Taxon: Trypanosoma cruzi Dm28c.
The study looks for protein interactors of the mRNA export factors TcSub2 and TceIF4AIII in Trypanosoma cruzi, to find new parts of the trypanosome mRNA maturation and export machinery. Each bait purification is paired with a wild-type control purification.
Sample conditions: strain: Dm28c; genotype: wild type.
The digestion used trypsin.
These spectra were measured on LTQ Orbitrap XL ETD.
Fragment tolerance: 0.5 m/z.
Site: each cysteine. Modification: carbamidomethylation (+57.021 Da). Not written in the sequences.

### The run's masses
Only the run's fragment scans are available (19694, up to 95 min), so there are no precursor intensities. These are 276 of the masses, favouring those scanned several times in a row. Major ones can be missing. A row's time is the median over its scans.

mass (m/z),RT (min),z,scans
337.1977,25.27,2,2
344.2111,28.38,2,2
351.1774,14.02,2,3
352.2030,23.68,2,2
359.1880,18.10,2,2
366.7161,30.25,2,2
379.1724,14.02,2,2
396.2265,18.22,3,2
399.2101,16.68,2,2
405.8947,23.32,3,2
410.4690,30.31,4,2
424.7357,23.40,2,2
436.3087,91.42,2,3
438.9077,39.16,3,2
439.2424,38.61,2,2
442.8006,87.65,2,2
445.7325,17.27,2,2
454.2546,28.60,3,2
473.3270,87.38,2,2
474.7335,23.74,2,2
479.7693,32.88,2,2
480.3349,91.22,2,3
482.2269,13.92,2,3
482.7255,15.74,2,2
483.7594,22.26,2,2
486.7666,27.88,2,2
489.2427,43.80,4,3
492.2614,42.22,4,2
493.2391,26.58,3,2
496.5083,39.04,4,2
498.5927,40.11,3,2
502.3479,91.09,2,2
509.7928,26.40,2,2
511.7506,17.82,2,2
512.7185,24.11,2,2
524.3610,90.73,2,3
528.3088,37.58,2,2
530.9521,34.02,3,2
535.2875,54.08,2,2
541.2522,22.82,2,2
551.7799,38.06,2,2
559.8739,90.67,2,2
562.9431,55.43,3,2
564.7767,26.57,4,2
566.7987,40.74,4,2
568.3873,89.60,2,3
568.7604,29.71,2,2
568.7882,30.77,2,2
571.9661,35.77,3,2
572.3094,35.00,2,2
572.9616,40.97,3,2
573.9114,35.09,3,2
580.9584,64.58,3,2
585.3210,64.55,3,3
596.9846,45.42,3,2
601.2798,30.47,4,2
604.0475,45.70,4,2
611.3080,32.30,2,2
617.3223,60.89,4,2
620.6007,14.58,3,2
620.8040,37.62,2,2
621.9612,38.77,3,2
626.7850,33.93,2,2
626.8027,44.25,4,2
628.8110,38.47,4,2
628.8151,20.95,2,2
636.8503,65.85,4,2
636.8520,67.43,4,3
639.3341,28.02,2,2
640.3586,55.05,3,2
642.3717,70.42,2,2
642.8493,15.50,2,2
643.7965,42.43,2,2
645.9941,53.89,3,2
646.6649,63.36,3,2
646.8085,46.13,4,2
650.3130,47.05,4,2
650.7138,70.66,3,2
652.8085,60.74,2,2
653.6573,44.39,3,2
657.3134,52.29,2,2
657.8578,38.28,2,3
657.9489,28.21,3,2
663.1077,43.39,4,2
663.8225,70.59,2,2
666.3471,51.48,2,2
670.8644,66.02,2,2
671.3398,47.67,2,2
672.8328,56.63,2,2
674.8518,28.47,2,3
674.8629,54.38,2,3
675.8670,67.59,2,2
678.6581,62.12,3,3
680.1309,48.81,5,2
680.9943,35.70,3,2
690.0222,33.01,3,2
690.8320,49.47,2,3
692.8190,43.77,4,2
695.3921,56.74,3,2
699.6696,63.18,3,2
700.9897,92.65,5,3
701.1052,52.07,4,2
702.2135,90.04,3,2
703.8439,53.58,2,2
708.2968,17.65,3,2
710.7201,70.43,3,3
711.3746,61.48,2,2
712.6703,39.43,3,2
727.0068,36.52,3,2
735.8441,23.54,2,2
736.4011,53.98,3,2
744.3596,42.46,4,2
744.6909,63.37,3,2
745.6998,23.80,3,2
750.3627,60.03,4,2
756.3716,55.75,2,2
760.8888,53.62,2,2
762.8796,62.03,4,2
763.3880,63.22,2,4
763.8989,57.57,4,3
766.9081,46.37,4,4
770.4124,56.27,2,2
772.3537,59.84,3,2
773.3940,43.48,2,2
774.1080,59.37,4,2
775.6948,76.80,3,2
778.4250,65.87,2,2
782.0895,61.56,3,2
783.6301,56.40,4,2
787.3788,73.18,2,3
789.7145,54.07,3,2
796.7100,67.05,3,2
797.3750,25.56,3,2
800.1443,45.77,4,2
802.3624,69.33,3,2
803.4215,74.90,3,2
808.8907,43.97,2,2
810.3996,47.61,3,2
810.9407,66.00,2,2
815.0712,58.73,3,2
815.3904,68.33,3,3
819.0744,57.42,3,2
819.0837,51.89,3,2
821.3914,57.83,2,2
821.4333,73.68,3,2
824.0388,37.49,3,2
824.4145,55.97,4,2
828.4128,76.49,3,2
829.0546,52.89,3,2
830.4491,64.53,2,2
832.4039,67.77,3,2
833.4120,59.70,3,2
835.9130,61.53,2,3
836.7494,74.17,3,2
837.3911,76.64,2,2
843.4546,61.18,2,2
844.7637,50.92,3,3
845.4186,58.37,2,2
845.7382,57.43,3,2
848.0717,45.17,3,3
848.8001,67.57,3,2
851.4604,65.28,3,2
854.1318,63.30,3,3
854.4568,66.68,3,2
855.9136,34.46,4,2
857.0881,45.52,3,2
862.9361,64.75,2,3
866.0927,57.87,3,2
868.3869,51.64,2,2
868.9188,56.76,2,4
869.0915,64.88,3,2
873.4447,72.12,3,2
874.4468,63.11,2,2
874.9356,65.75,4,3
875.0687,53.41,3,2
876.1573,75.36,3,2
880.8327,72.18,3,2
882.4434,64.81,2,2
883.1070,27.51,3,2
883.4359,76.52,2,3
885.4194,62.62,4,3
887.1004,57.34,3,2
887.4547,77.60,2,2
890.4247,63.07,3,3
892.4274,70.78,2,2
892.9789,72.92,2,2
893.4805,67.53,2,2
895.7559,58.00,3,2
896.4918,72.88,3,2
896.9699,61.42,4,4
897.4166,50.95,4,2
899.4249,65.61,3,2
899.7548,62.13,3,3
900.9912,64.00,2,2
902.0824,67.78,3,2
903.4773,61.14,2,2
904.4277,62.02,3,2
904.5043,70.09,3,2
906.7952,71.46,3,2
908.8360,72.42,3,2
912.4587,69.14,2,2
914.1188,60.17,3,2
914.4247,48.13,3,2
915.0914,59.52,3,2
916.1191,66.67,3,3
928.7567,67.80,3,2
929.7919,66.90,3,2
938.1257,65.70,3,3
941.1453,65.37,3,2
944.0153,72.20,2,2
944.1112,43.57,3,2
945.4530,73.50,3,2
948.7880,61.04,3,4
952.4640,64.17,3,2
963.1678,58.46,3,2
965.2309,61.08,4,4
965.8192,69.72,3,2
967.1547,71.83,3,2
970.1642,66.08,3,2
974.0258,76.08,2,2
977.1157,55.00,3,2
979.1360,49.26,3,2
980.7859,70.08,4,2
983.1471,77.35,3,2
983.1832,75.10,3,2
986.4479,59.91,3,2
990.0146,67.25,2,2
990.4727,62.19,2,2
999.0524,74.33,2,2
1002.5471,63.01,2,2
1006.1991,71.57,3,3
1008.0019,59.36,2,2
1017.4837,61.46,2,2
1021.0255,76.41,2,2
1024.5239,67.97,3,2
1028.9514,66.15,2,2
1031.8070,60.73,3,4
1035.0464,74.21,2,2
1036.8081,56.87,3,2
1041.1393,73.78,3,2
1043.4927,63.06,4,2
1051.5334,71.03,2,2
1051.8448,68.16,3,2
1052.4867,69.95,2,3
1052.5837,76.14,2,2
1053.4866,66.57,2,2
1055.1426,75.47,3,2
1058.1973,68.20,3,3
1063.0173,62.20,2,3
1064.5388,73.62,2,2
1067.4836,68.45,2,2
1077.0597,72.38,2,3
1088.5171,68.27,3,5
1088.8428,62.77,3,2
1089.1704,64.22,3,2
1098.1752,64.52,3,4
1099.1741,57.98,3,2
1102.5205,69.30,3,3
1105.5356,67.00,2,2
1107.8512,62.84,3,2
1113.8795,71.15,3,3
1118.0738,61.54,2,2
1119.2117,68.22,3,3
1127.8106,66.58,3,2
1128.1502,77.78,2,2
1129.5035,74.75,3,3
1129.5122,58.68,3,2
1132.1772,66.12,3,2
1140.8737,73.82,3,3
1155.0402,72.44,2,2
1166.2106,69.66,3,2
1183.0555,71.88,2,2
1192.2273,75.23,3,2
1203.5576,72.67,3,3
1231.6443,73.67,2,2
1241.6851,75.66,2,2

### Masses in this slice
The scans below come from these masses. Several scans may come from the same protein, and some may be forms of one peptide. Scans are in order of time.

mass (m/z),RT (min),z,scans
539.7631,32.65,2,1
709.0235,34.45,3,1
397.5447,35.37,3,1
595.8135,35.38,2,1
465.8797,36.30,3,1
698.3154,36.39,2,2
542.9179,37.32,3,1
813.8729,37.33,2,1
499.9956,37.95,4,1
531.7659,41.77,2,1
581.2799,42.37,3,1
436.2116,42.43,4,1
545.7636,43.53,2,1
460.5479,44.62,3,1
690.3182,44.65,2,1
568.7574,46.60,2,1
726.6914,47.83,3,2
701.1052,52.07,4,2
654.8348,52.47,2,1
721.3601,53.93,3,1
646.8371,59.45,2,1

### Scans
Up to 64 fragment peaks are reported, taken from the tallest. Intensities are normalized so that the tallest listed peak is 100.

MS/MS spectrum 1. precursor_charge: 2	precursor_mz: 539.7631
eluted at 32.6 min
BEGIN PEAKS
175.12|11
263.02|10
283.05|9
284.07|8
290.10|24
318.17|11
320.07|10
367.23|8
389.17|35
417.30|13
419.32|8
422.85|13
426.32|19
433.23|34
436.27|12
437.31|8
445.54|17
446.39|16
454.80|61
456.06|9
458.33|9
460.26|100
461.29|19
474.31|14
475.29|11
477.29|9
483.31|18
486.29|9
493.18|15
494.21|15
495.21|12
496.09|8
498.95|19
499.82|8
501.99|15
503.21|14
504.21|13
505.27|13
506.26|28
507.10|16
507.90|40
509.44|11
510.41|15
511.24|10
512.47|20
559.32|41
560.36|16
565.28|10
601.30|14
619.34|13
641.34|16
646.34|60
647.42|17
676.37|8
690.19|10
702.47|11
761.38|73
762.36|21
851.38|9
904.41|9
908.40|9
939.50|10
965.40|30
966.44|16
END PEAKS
Peak annotations: 175.12: y1 +R, 389.17: y3 +VD, 460.26: y4 +A, 559.32: y5 +V, 646.34: y6 +S, 761.38: y7 +D, 908.40: y8 +M[Oxidation], 454.80: y8++, 965.40: y9 +G, 483.31: y9++, 318.17: b3 +IGM[Oxidation], 433.23: b4 +D, 619.34: b6 +SV, 904.41: b9 +AVD, 601.30: b6-H2O, 290.10: y2 or a3, 461.29: y4 M+1, 560.36: y5 M+1, 647.42: y6 M+1, 762.36: y7 M+1, 966.44: y9 M+1
Likeliest peptide: IGM[Oxidation]DSVAVDR
Match confidence: near certain
Alternative assignments: none in contention
From: C2 domain-containing protein (TCDM_11424, V5B4V3)

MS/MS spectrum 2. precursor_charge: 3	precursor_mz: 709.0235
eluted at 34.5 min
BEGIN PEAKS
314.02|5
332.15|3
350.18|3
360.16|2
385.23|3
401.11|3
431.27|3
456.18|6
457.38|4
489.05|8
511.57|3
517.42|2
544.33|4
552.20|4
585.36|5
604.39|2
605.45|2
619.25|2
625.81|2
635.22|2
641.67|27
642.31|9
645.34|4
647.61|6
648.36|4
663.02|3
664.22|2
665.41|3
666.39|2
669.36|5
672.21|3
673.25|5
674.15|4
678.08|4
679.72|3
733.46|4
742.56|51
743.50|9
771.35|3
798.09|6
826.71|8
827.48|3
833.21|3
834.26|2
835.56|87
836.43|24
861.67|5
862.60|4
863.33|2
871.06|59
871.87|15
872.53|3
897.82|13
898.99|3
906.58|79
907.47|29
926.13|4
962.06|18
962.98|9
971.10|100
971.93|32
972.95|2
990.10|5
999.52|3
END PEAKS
Peak annotations: 517.42: y4, 645.34: y5 +K, 585.36: y9++, 742.56: y12++ +ANE, 835.56: y13++ +W, 871.06: y14++ +A, 906.58: y15++ +A, 971.10: y16++ +E, 385.23: b4, 642.31: b6 +AW, 962.06: y16-H2O++, 641.67: y16-H2O+++ or y10-NH3++, 897.82: y15-H2O++ or y15-NH3++
Likeliest peptide: ALEAAWANEEEHEKEIKK
Match confidence: near certain
Alternative assignments: none in contention
From: C2 domain-containing protein (TCDM_11424, V5B4V3)

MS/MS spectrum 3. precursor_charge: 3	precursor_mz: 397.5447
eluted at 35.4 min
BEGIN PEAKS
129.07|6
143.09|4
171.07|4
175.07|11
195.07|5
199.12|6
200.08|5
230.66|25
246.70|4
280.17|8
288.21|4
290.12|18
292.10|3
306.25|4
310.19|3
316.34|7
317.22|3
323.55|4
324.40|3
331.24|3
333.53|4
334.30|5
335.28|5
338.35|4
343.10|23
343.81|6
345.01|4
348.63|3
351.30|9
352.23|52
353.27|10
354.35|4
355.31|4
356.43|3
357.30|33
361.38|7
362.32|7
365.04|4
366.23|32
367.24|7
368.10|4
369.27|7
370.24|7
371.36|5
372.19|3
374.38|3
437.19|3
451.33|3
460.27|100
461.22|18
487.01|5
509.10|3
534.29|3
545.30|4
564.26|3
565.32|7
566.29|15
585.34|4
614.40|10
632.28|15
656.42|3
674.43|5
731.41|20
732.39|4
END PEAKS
Compared with scan 1, the neutral mass is about 112.10 Da heavier. The peaks in common include that scan's y1 and y4. Shifted by that mass: that scan's b4 to 545.30 (b5 here), b6 to 731.41 (b7 here).
Peak annotations: 175.07: y1 +R, 290.12: y2 +D, 460.27: y4 +AV, 230.66: y4++, 280.17: y5++ +V, 545.30: b5, 632.28: b6 +S, 731.41: b7 +V, 366.23: b7++, 357.30: b7-H2O++, 461.22: y4 M+1, 732.39: b7 M+1
Likeliest peptide: KIGMDSVAVDR
Match confidence: near certain
Alternative assignments: none in contention
From: C2 domain-containing protein (TCDM_11424, V5B4V3)

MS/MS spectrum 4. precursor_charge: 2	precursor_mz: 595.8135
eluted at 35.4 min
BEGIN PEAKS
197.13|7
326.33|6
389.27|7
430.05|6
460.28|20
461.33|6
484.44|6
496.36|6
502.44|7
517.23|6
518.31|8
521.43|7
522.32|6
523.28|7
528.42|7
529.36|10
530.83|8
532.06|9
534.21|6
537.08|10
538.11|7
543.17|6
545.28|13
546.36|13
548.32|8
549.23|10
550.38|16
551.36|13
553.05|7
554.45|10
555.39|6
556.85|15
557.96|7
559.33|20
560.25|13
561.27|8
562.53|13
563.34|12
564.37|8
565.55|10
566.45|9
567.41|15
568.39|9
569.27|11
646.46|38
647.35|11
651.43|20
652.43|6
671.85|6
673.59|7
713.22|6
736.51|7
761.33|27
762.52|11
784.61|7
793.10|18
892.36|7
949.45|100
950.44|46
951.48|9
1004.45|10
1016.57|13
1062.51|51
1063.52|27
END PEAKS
Compared with scan 1, this peptide measures about 112.10 Da heavier. Shared peaks include scan 1's y3, y4, y5, y6 and y7. Shifted by that mass: scan 1's b4 to 545.28 (b5 here), b9 to 1016.57 (b10 here).
Peak annotations: 389.27: y3 +VDR, 460.28: y4 +A, 559.33: y5 +V, 646.46: y6 +S, 761.33: y7 +D, 892.36: y8 +M, 949.45: y9 +G, 1062.51: y10 +I, 532.06: y10++, 545.28: b5, 1016.57: b10, 461.33: y4 M+1, 647.35: y6 M+1, 762.52: y7 M+1, 950.44: y9 M+1, 1063.52: y10 M+1
Likeliest peptide: KIGMDSVAVDR
Match confidence: near certain
Alternative assignments: none in contention
From: C2 domain-containing protein (TCDM_11424, V5B4V3)

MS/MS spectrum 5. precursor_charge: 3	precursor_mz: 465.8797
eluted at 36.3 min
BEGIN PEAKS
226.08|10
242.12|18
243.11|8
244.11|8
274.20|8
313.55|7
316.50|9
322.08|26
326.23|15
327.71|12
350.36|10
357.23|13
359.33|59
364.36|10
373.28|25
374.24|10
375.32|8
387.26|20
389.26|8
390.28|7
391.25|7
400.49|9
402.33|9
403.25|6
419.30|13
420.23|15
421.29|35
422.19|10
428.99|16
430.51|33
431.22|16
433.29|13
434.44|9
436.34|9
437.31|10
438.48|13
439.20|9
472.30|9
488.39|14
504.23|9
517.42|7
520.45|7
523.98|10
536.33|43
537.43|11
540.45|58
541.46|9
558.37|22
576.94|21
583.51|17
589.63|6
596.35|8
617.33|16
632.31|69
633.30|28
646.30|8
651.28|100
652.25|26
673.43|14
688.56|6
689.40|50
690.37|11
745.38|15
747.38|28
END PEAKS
Peak annotations: 322.08: y2 +M[Oxidation]R, 421.29: y3 +V, 536.33: y4 +D, 651.28: y5 +D, 326.23: y5++, 520.45: y8++ +DCI, 576.94: y9++ +I, 244.11: b2 +DK, 357.23: b3 +I, 472.30: b4 +D, 632.31: b5 +C, 745.38: b6 +I, 373.28: b6++, 430.51: b7++ +D, 488.39: b8++ +D, 422.19: y3 M+1, 537.43: y4 M+1, 633.30: b5 M+1, 652.25: y5 M+1
Likeliest peptide: DKIDCIDDVM[Oxidation]R
Match confidence: near certain
Alternative assignments: none in contention
From: C2 domain-containing protein (TCDM_11424, V5B4V3)

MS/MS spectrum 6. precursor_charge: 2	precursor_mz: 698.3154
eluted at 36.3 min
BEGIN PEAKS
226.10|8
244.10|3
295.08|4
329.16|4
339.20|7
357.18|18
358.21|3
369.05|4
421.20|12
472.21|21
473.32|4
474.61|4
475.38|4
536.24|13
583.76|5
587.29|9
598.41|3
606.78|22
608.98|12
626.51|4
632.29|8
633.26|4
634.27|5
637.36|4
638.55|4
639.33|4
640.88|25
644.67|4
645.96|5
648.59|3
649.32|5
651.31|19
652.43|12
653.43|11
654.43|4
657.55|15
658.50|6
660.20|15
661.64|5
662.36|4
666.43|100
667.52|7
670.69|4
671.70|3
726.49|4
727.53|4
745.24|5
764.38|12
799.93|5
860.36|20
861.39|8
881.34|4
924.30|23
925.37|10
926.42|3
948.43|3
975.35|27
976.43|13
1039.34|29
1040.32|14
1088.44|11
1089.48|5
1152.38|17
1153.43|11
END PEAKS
Same neutral mass as scan 5, in a different charge state and at about the same time. Shared peaks include scan 5's b2, b3, b4, b5, b6, y3, y4 and y5.
Peak annotations: 421.20: y3 +VM[Oxidation]R, 536.24: y4 +D, 651.31: y5 +D, 764.38: y6 +I, 924.30: y7 +C, 1039.34: y8 +D, 1152.38: y9 +I, 640.88: y10++ +K, 244.10: b2 +DK, 357.18: b3 +I, 472.21: b4 +D, 632.29: b5 +C, 745.24: b6 +I, 860.36: b7 +D, 975.35: b8 +D, 634.27: y5-NH3, 226.10: b2-H2O, 339.20: b3-H2O, 329.16: a3, 358.21: b3 M+1, 473.32: b4 M+1, 861.39: b7 M+1, 925.37: y7 M+1, 976.43: b8 M+1, 1040.32: y8 M+1, 1153.43: y9 M+1
Likeliest peptide: DKIDCIDDVM[Oxidation]R
Match confidence: near certain
Alternative assignments: none in contention
From: C2 domain-containing protein (TCDM_11424, V5B4V3)

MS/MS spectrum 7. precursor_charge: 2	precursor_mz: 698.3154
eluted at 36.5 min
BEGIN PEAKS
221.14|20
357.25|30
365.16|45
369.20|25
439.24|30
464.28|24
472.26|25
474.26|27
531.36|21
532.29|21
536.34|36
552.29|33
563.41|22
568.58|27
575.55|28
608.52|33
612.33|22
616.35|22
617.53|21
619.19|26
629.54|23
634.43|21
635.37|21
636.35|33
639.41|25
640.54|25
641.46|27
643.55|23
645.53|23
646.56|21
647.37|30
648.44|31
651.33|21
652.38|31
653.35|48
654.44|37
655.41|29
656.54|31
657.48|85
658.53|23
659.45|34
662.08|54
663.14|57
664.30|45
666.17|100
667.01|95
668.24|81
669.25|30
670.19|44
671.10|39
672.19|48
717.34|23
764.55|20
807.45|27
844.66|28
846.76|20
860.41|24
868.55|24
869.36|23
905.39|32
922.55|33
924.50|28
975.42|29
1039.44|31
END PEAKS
Same precursor as scan 6 and at about the same time. Recurring here: that scan's b4, b7, b8, y4, y5, y6, y7 and y8.
Peak annotations: 536.34: y4, 651.33: y5 +D, 764.55: y6 +I, 924.50: y7 +C, 1039.44: y8 +D, 357.25: b3 +DKI, 472.26: b4 +D, 860.41: b7 +CID, 975.42: b8 +D
Likeliest peptide: DKIDCIDDVM[Oxidation]R
Match confidence: very likely
Alternative assignments: none in contention
From: C2 domain-containing protein (TCDM_11424, V5B4V3)

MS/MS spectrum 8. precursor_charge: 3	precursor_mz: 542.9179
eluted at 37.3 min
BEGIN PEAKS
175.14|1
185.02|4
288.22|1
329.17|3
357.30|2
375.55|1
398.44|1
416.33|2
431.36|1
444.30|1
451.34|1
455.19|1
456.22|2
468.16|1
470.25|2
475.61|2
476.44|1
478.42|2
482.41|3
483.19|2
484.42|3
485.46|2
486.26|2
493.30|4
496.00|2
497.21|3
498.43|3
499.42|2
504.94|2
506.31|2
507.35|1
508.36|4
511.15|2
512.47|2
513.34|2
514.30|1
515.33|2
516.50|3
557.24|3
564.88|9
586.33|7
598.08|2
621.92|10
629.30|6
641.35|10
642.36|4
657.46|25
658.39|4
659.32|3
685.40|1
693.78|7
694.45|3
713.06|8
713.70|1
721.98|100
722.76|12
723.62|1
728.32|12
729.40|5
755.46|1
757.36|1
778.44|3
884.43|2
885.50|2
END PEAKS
Against scan 2, the neutral mass is about 498.32 Da lighter. Moved by the same mass, divided by the ion's charge: scan 2's y12++ to 493.30 (y8++ here), y13++ to 586.33 (y9++ here), y14++ to 621.92 (y10++ here), y15++ to 657.46 (y11++ here), y16++ to 721.98 (y12++ here).
Peak annotations: 493.30: y8++, 586.33: y9++ +W, 621.92: y10++ +A, 657.46: y11++ +A, 721.98: y12++ +E, 778.44: y13++ +L, 185.02: b2 +AL
Likeliest peptide: ALEAAWANEEEHEK
Match confidence: near certain
Alternative assignments: none in contention
From: C2 domain-containing protein (TCDM_11424, V5B4V3)

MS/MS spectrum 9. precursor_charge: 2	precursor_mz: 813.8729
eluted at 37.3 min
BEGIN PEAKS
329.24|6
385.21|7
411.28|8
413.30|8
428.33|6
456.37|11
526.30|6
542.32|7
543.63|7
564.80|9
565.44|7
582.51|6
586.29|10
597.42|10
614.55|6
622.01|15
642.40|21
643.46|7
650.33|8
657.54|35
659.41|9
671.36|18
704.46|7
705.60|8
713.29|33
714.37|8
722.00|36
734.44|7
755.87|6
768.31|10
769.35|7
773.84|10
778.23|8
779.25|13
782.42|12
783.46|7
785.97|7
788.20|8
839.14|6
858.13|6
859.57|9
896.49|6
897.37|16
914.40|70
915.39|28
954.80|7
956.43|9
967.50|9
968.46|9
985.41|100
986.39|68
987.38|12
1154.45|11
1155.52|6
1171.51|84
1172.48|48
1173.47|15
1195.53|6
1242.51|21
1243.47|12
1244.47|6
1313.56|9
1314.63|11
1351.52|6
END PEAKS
Same neutral mass as scan 8, in a different charge state and at about the same time. Shared peaks include that scan's y9++, y10++, y11++ and y12++.
Peak annotations: 413.30: y3 +HEK, 542.32: y4 +E, 671.36: y5 +E, 914.40: y7 +NE, 985.41: y8 +A, 1171.51: y9 +W, 586.29: y9++, 1242.51: y10 +A, 622.01: y10++, 1313.56: y11 +A, 657.54: y11++, 722.00: y12++ +E, 385.21: b4, 456.37: b5 +A, 642.40: b6 +W, 713.29: b7 +A, 956.43: b9 +NE, 1351.52: b12 +EEH, 782.42: y6-H2O, 896.49: y7-H2O, 897.37: y7-NH3, 967.50: y8-H2O, 1154.45: y9-NH3, 428.33: a5, 643.46: b6 M+1, 714.37: b7 M+1, 783.46: y6-H2O M+1, 915.39: y7 M+1, 986.39: y8 M+1, 1155.52: y9-NH3 M+1, 1172.48: y9 M+1, 1243.47: y10 M+1
Likeliest peptide: ALEAAWANEEEHEK
Match confidence: near certain
Alternative assignments: none in contention
From: C2 domain-containing protein (TCDM_11424, V5B4V3)

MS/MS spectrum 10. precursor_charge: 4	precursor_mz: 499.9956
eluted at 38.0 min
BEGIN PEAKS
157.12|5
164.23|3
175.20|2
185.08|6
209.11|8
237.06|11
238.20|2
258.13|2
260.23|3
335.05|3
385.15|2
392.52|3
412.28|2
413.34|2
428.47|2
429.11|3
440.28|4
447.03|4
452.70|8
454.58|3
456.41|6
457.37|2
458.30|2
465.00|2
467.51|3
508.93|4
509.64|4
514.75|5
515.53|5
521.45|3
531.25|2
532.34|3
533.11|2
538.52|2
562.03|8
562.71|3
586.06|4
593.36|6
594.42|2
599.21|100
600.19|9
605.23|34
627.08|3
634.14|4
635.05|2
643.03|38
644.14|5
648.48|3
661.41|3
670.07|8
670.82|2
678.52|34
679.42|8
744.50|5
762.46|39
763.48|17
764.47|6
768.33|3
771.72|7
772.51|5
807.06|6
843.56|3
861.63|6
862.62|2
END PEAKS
Compared with scan 2, this peptide measures about 128.10 Da lighter. Shared peaks include scan 2's b4. Moved by the same mass, divided by the ion's charge: scan 2's y9++ to 521.45 (y8++ here), y12++ to 678.52 (y11++ here), y14++ to 807.06 (y13++ here).
Peak annotations: 260.23: y2 +IK, 521.45: y8++, 643.03: y10++ +NE, 678.52: y11++ +A, 807.06: y13++ +AW, 562.03: y14+++ +A, 605.23: y15+++ +E, 185.08: b2 +AL, 385.15: b4 +EA, 762.46: y12-H2O++, 157.12: a2
Likeliest peptide: ALEAAWANEEEHEKEIK
Match confidence: very likely
Alternative assignments: none in contention
From: C2 domain-containing protein (TCDM_11424, V5B4V3)

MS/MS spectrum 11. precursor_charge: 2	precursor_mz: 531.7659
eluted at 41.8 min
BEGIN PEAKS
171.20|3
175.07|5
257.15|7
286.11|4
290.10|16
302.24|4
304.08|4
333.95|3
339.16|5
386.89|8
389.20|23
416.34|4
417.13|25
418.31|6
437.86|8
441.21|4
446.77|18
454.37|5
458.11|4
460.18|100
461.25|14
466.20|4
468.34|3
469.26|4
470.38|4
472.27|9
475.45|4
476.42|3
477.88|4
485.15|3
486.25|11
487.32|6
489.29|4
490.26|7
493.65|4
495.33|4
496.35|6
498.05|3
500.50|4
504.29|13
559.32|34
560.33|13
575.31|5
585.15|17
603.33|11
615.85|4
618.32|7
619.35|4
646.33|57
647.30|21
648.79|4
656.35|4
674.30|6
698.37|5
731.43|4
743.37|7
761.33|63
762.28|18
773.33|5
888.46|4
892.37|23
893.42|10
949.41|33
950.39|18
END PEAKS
Relative to scan 1, this peptide measures about 15.99 Da lighter. Recurring here: scan 1's y1, y3, y4, y5, y6 and y7. Moved by the same mass: that scan's b3 to 302.24, b4 to 417.13, b6 to 603.33, b9 to 888.46, y8 to 892.37.
Peak annotations: 175.07: y1 +R, 290.10: y2 +D, 389.20: y3 +V, 460.18: y4 +A, 559.32: y5 +V, 646.33: y6 +S, 761.33: y7 +D, 892.37: y8 +M, 446.77: y8++, 949.41: y9 +G, 171.20: b2 +IG, 302.24: b3 +M, 417.13: b4 +D, 504.29: b5 +S, 603.33: b6 +V, 674.30: b7 +A, 773.33: b8 +V, 888.46: b9 +D, 743.37: y7-H2O, 437.86: y8-H2O++, 486.25: b5-H2O, 585.15: b6-H2O, 656.35: b7-H2O, 418.31: b4 M+1, 461.25: y4 M+1, 560.33: y5 M+1, 647.30: y6 M+1, 762.28: y7 M+1, 893.42: y8 M+1, 950.39: y9 M+1
Likeliest peptide: IGMDSVAVDR
Match confidence: near certain
Alternative assignments: none in contention
From: C2 domain-containing protein (TCDM_11424, V5B4V3)

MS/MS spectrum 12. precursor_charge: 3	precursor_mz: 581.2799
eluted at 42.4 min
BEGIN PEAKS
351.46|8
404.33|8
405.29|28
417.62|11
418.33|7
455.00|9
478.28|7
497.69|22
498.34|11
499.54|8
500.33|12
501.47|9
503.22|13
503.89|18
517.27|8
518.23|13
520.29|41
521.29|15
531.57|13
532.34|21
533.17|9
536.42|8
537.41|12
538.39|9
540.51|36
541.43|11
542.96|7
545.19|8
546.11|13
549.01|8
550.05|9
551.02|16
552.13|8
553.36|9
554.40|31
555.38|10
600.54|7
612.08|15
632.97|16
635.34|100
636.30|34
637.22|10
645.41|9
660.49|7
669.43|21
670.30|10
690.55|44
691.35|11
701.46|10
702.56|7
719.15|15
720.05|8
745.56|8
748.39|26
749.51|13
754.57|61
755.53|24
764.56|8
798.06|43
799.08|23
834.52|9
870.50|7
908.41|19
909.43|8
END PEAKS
Peak annotations: 405.29: y3 +VMR, 520.29: y4 +D, 635.34: y5 +D, 748.39: y6 +I, 908.41: y7 +C, 632.97: y10++ +KID, 690.55: y11++ +D, 754.57: y12++ +K, 798.06: y13++ +S, 478.28: b4, 834.52: b7 +KID, 554.40: b9++ +CI, 612.08: b10++ +D, 669.43: b11++ +D, 719.15: b12++ +V, 701.46: b6-H2O, 660.49: b11-H2O++, 521.29: y4 M+1, 636.30: y5 M+1, 749.51: y6 M+1, 909.43: y7 M+1
Likeliest peptide: FSKDKIDCIDDVMR
Match confidence: near certain
Alternative assignments: none in contention
From: C2 domain-containing protein (TCDM_11424, V5B4V3)

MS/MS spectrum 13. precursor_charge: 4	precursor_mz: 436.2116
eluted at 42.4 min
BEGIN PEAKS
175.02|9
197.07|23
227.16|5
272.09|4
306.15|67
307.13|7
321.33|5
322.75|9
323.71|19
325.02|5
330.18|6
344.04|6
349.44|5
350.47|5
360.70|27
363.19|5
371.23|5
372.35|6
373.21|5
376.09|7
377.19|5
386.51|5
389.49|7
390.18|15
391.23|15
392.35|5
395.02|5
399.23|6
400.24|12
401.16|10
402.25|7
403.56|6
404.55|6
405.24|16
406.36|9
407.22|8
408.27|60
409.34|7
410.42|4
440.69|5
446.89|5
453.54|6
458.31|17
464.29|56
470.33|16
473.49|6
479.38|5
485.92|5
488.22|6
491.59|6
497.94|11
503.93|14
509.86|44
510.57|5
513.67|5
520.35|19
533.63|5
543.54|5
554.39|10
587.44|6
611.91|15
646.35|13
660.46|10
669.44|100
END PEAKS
Same neutral mass as scan 12, in a different charge state and at about the same time. Shared peaks include scan 12's b9++, b10++, b11++, y3 and y4.
Peak annotations: 175.02: y1 +R, 306.15: y2 +M, 405.24: y3 +V, 520.35: y4 +D, 363.19: b3 +FSK, 497.94: b8++, 554.39: b9++ +I, 611.91: b10++ +D, 408.27: b10+++, 669.44: b11++ +D, 660.46: b11-H2O++
Likeliest peptide: FSKDKIDCIDDVMR
Match confidence: near certain
Alternative assignments: none in contention
From: C2 domain-containing protein (TCDM_11424, V5B4V3)

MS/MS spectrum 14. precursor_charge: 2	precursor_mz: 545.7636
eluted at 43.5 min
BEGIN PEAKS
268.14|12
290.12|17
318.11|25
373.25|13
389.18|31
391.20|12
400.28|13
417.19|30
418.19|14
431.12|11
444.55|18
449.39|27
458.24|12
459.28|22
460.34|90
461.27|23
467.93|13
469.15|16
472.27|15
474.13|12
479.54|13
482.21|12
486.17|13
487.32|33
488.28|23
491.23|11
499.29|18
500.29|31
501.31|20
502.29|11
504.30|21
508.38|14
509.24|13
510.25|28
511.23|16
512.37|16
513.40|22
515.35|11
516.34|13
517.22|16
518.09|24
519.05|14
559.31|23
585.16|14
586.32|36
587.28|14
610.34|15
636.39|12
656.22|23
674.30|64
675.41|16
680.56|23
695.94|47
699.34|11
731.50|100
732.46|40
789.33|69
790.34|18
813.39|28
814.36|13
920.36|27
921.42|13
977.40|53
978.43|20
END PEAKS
Peak annotations: -
Likeliest peptide: no confident match

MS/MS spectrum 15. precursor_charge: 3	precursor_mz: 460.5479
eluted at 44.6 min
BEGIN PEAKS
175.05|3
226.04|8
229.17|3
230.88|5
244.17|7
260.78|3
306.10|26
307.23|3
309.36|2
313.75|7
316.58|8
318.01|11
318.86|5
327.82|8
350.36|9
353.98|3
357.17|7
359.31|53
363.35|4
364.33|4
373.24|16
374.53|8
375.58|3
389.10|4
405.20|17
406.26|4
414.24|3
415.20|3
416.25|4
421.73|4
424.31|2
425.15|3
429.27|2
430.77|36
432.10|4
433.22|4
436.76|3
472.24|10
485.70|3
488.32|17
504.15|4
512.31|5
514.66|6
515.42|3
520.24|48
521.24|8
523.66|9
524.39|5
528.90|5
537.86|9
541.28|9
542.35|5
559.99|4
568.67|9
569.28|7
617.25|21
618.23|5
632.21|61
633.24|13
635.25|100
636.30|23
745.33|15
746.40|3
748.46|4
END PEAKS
Against scan 6, the neutral mass is about 15.99 Da lighter. Shared peaks include that scan's b2, b3, b4, b5 and b6. Shifted by that mass: scan 6's y3 to 405.20, y4 to 520.24, y5 to 635.25.
Peak annotations: 175.05: y1 +R, 306.10: y2 +M, 405.20: y3 +V, 520.24: y4 +D, 635.25: y5 +D, 318.01: y5++, 374.53: y6++ +I, 512.31: y8++ +DC, 568.67: y9++ +I, 244.17: b2 +DK, 357.17: b3 +I, 472.24: b4 +D, 632.21: b5 +C, 316.58: b5++, 745.33: b6 +I, 373.24: b6++, 430.77: b7++ +D, 488.32: b8++ +D, 537.86: b9++ +V, 617.25: y5-H2O, 226.04: b2-H2O, 406.26: y3 M+1, 521.24: y4 M+1, 633.24: b5 M+1, 636.30: y5 M+1, 746.40: b6 M+1
Likeliest peptide: DKIDCIDDVMR
Match confidence: near certain
Alternative assignments: none in contention
From: C2 domain-containing protein (TCDM_11424, V5B4V3)

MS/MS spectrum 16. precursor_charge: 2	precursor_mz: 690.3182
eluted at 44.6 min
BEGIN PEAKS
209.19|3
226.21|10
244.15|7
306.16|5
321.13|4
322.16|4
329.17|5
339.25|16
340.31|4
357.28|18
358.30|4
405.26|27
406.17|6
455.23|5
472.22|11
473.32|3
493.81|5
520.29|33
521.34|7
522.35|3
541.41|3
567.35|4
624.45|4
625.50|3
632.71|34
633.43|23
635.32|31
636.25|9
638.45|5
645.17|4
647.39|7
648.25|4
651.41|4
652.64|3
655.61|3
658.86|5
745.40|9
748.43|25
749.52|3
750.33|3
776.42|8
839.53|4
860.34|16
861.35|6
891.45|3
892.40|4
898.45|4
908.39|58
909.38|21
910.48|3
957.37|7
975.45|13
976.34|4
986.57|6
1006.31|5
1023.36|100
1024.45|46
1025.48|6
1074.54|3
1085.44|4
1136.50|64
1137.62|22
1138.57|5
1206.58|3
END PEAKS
The same neutral mass as scan 15, at another charge and at about the same time. Recurring here: scan 15's b2, b3, b4, b6, y2, y3, y4 and y5.
Peak annotations: 306.16: y2 +MR, 405.26: y3 +V, 520.29: y4 +D, 635.32: y5 +D, 748.43: y6 +I, 908.39: y7 +C, 1023.36: y8 +D, 1136.50: y9 +I, 632.71: y10++ +K, 244.15: b2 +DK, 357.28: b3 +I, 472.22: b4 +D, 745.40: b6 +CI, 860.34: b7 +D, 975.45: b8 +D, 1074.54: b9 +V, 891.45: y7-NH3, 226.21: b2-H2O, 339.25: b3-H2O, 455.23: b4-NH3, 957.37: b8-H2O, 329.17: a3, 358.30: b3 M+1, 406.17: y3 M+1, 473.32: b4 M+1, 521.34: y4 M+1, 636.25: y5 M+1, 749.52: y6 M+1, 861.35: b7 M+1, 909.38: y7 M+1, 976.34: b8 M+1, 1024.45: y8 M+1, 1137.62: y9 M+1
Likeliest peptide: DKIDCIDDVMR
Match confidence: near certain
Alternative assignments: none in contention
From: C2 domain-containing protein (TCDM_11424, V5B4V3)

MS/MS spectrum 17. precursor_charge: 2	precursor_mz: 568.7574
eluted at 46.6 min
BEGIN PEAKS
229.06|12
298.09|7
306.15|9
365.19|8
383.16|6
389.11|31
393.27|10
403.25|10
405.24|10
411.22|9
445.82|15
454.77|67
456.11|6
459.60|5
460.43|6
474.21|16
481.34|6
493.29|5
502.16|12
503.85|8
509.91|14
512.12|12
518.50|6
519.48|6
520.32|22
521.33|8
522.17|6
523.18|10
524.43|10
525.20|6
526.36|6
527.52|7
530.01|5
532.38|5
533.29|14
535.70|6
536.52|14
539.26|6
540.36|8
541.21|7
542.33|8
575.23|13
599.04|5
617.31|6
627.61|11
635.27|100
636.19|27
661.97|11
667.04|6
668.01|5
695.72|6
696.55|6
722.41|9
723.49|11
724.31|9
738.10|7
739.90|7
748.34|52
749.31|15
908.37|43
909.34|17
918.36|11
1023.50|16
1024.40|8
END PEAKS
Against scan 16, this peptide measures about 243.12 Da lighter. The peaks in common include scan 16's y2, y3, y4, y5, y6, y7 and y8. Shifted by that mass: that scan's b4 to 229.06 (b2 here), b6 to 502.16 (b4 here).
Peak annotations: 306.15: y2 +MR, 405.24: y3 +V, 520.32: y4 +D, 635.27: y5 +D, 748.34: y6 +I, 908.37: y7 +C, 454.77: y7++, 1023.50: y8 +D, 512.12: y8++, 229.06: b2 +ID, 389.11: b3 +C, 502.16: b4 +I, 445.82: y7-H2O++, 474.21: a4, 521.33: y4 M+1, 636.19: y5 M+1, 749.31: y6 M+1, 909.34: y7 M+1, 1024.40: y8 M+1
Likeliest peptide: IDCIDDVMR
Match confidence: near certain
Alternative assignments: none in contention
From: C2 domain-containing protein (TCDM_11424, V5B4V3)

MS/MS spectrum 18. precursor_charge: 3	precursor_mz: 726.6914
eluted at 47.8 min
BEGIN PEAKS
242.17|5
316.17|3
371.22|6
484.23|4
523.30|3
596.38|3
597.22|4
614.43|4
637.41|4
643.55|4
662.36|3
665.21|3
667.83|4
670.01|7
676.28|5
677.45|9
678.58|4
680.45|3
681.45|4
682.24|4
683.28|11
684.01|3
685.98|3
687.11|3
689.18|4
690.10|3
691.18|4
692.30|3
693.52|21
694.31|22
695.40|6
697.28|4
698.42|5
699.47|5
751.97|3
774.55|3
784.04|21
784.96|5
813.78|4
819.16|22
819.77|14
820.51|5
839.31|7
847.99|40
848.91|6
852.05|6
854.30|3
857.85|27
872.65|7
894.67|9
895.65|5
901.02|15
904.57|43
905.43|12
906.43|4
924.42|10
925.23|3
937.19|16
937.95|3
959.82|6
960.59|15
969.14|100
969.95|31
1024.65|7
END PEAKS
Peak annotations: 596.38: y9++, 670.01: y10++ +M[Oxidation], 784.04: y12++ +DL, 847.99: y13++ +Q, 904.57: y14++ +L, 969.14: y15++ +E, 242.17: b2 +LQ, 371.22: b3 +E, 484.23: b4 +L, 937.19: b15-H2O++
Likeliest peptide: LQELQDLM[Oxidation]FRENENNLR
Match confidence: very likely
Alternative assignments: none in contention
From: C2 domain-containing protein (TCDM_11424, V5B4V3)

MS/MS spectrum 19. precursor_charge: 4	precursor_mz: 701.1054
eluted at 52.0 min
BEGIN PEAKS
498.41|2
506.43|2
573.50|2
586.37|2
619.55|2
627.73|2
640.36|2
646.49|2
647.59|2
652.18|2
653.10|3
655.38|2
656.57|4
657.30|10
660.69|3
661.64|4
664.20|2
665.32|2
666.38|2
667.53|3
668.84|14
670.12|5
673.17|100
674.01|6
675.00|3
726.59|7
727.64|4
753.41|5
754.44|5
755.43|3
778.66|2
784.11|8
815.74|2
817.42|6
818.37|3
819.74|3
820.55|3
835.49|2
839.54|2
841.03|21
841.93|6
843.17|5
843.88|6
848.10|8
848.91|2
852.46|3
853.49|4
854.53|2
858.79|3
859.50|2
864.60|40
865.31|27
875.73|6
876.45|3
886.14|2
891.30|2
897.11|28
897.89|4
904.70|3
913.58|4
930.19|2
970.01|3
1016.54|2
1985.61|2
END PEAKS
Relative to scan 18, the neutral mass is about 623.34 Da heavier. Shared peaks include that scan's y12++, y13++ and y14++. Shifted by that mass: scan 18's b2 to 865.31 (b8 here).
Peak annotations: 726.59: y11++, 784.11: y12++ +D, 848.10: y13++ +Q, 904.70: y14++ +L, 841.03: y20+++, 864.60: y21+++ +A, 897.11: y22+++ +P, 865.31: b8
Likeliest peptide: LPAADRLQELQDLM[Oxidation]FRENENNLR
Match confidence: very likely
Alternative assignments: none in contention
From: C2 domain-containing protein (TCDM_11424, V5B4V3)

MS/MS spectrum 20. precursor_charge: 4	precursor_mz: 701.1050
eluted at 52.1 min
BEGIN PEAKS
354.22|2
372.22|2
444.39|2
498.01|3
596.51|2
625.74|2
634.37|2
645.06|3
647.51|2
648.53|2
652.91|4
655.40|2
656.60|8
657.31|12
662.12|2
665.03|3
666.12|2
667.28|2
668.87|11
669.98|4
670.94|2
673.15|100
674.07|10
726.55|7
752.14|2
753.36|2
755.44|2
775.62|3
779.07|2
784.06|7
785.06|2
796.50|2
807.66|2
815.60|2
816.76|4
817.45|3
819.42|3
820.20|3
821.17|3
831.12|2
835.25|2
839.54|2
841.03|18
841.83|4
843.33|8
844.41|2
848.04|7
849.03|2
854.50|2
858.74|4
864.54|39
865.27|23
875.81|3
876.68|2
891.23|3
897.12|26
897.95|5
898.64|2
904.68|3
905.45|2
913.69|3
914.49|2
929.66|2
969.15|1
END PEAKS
Same precursor as scan 19 and at about the same time. Shared peaks include scan 19's b8, y12++, y13++, y14++, y20+++, y21+++ and y22+++.
Peak annotations: 784.06: y12++, 848.04: y13++ +Q, 904.68: y14++ +L, 841.03: y20+++, 864.54: y21+++ +A, 897.12: y22+++ +P, 865.27: b8
Likeliest peptide: LPAADRLQELQDLM[Oxidation]FRENENNLR
Match confidence: very likely
Alternative assignments: none in contention
From: C2 domain-containing protein (TCDM_11424, V5B4V3)

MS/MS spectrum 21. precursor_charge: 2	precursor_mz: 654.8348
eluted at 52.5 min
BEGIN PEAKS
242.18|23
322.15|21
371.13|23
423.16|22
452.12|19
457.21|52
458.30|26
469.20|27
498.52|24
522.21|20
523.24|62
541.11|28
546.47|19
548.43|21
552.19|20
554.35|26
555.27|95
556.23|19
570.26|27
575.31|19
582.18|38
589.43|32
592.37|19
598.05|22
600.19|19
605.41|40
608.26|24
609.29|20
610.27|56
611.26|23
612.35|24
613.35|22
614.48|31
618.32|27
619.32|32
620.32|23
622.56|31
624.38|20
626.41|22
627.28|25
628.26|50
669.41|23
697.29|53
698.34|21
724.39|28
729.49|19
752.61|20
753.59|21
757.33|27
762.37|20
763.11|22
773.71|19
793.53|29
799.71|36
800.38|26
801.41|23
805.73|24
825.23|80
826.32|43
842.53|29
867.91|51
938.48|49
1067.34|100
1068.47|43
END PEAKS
Peak annotations: 322.15: y2 +FR, 469.20: y3 +M[Oxidation], 582.18: y4 +L, 697.29: y5 +D, 825.23: y6 +Q, 938.48: y7 +L, 1067.34: y8 +E, 242.18: b2 +LQ, 371.13: b3 +E, 612.35: b5 +LQ, 452.12: y3-NH3, 698.34: y5 M+1, 826.32: y6 M+1, 1068.47: y8 M+1
Likeliest peptide: LQELQDLM[Oxidation]FR
Match confidence: near certain
Alternative assignments: none in contention
From: C2 domain-containing protein (TCDM_11424, V5B4V3)

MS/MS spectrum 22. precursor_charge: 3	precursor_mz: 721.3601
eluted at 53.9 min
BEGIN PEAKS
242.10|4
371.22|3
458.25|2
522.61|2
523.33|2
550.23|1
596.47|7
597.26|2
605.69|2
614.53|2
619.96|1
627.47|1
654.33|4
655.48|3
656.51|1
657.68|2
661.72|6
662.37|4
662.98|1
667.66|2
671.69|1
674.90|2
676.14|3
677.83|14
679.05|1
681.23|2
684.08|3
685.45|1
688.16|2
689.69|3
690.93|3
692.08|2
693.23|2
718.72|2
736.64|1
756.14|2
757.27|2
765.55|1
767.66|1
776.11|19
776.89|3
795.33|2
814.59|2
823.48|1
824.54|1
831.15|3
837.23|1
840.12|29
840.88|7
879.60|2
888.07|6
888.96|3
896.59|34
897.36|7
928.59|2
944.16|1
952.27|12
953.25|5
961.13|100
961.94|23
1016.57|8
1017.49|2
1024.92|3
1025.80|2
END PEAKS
Compared with scan 18, the neutral mass is about 15.99 Da lighter. Recurring here: scan 18's b2, b3 and y9++. Shifted by that mass, divided by the ion's charge: that scan's y10++ to 661.72, y12++ to 776.11, y13++ to 840.12, y14++ to 896.59, y15++ to 961.13.
Peak annotations: 596.47: y9++, 661.72: y10++ +M, 776.11: y12++ +DL, 840.12: y13++ +Q, 896.59: y14++ +L, 961.13: y15++ +E, 1024.92: y16++ +Q, 242.10: b2 +LQ, 371.22: b3 +E, 677.83: y16-H2O+++, 952.27: y15-H2O++ or y15-NH3++
Likeliest peptide: LQELQDLMFRENENNLR
Match confidence: near certain
Alternative assignments: none in contention
From: C2 domain-containing protein (TCDM_11424, V5B4V3)

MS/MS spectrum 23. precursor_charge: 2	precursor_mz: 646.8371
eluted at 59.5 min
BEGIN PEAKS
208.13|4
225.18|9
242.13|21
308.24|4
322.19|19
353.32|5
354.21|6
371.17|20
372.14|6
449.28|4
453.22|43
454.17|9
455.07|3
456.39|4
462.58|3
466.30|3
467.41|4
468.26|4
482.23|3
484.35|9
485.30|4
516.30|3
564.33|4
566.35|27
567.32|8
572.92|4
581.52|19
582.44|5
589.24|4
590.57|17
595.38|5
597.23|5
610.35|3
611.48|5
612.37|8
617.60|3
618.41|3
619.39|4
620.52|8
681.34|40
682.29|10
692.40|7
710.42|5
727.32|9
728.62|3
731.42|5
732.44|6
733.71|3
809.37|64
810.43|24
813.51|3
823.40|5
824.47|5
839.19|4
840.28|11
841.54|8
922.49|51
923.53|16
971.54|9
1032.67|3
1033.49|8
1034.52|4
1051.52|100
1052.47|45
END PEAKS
Against scan 21, this peptide measures about 16.00 Da lighter. Recurring here: that scan's b2, b3, b5 and y2. Shifted by that mass: scan 21's y3 to 453.22, y4 to 566.35, y5 to 681.34, y6 to 809.37, y7 to 922.49.
Peak annotations: 322.19: y2 +FR, 453.22: y3 +M, 566.35: y4 +L, 681.34: y5 +D, 809.37: y6 +Q, 922.49: y7 +L, 1051.52: y8 +E, 590.57: y9++ +Q, 242.13: b2 +LQ, 371.17: b3 +E, 484.35: b4 +L, 612.37: b5 +Q, 727.32: b6 +D, 971.54: b8 +LM, 1033.49: y8-H2O, 581.52: y9-H2O++, 225.18: b2-NH3, 353.32: b3-H2O, 354.21: b3-NH3, 466.30: b4-H2O, 595.38: b5-NH3, 710.42: b6-NH3, 823.40: b7-NH3, 372.14: b3 M+1, 454.17: y3 M+1, 485.30: b4 M+1, 567.32: y4 M+1, 682.29: y5 M+1, 810.43: y6 M+1, 923.53: y7 M+1, 1052.47: y8 M+1
Likeliest peptide: LQELQDLMFR
Match confidence: near certain
Alternative assignments: none in contention
From: C2 domain-containing protein (TCDM_11424, V5B4V3)

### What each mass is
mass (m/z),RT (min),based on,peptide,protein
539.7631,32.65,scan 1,IGM[Oxidation]DSVAVDR,C2 domain-containing protein (V5B4V3)
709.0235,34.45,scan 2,ALEAAWANEEEHEKEIKK,C2 domain-containing protein (V5B4V3)
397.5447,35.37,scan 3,KIGMDSVAVDR,C2 domain-containing protein (V5B4V3)
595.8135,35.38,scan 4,KIGMDSVAVDR,C2 domain-containing protein (V5B4V3)
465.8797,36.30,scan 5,DKIDCIDDVM[Oxidation]R,C2 domain-containing protein (V5B4V3)
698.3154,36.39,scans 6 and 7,DKIDCIDDVM[Oxidation]R,C2 domain-containing protein (V5B4V3)
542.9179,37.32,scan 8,ALEAAWANEEEHEK,C2 domain-containing protein (V5B4V3)
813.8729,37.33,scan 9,ALEAAWANEEEHEK,C2 domain-containing protein (V5B4V3)
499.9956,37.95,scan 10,ALEAAWANEEEHEKEIK,C2 domain-containing protein (V5B4V3)
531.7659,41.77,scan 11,IGMDSVAVDR,C2 domain-containing protein (V5B4V3)
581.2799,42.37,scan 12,FSKDKIDCIDDVMR,C2 domain-containing protein (V5B4V3)
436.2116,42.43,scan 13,FSKDKIDCIDDVMR,C2 domain-containing protein (V5B4V3)
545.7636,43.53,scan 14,unlabelled,-
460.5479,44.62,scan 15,DKIDCIDDVMR,C2 domain-containing protein (V5B4V3)
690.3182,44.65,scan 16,DKIDCIDDVMR,C2 domain-containing protein (V5B4V3)
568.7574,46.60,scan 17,IDCIDDVMR,C2 domain-containing protein (V5B4V3)
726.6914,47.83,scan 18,LQELQDLM[Oxidation]FRENENNLR,C2 domain-containing protein (V5B4V3)
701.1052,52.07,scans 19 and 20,LPAADRLQELQDLM[Oxidation]FRENENNLR,C2 domain-containing protein (V5B4V3)
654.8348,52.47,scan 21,LQELQDLM[Oxidation]FR,C2 domain-containing protein (V5B4V3)
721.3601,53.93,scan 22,LQELQDLMFRENENNLR,C2 domain-containing protein (V5B4V3)
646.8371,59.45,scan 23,LQELQDLMFR,C2 domain-containing protein (V5B4V3)

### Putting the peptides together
- Scans 1, 2, 3, 4, 5, 6, 7, 8, 9, 10, 11, 12, 13, 15, 16, 17, 18, 19, 20, 21, 22 and 23: 11 peptides of C2 domain-containing protein (TCDM_11424, V5B4V3). These scans cover residues 485-507 and 509-551 of its 934 residues.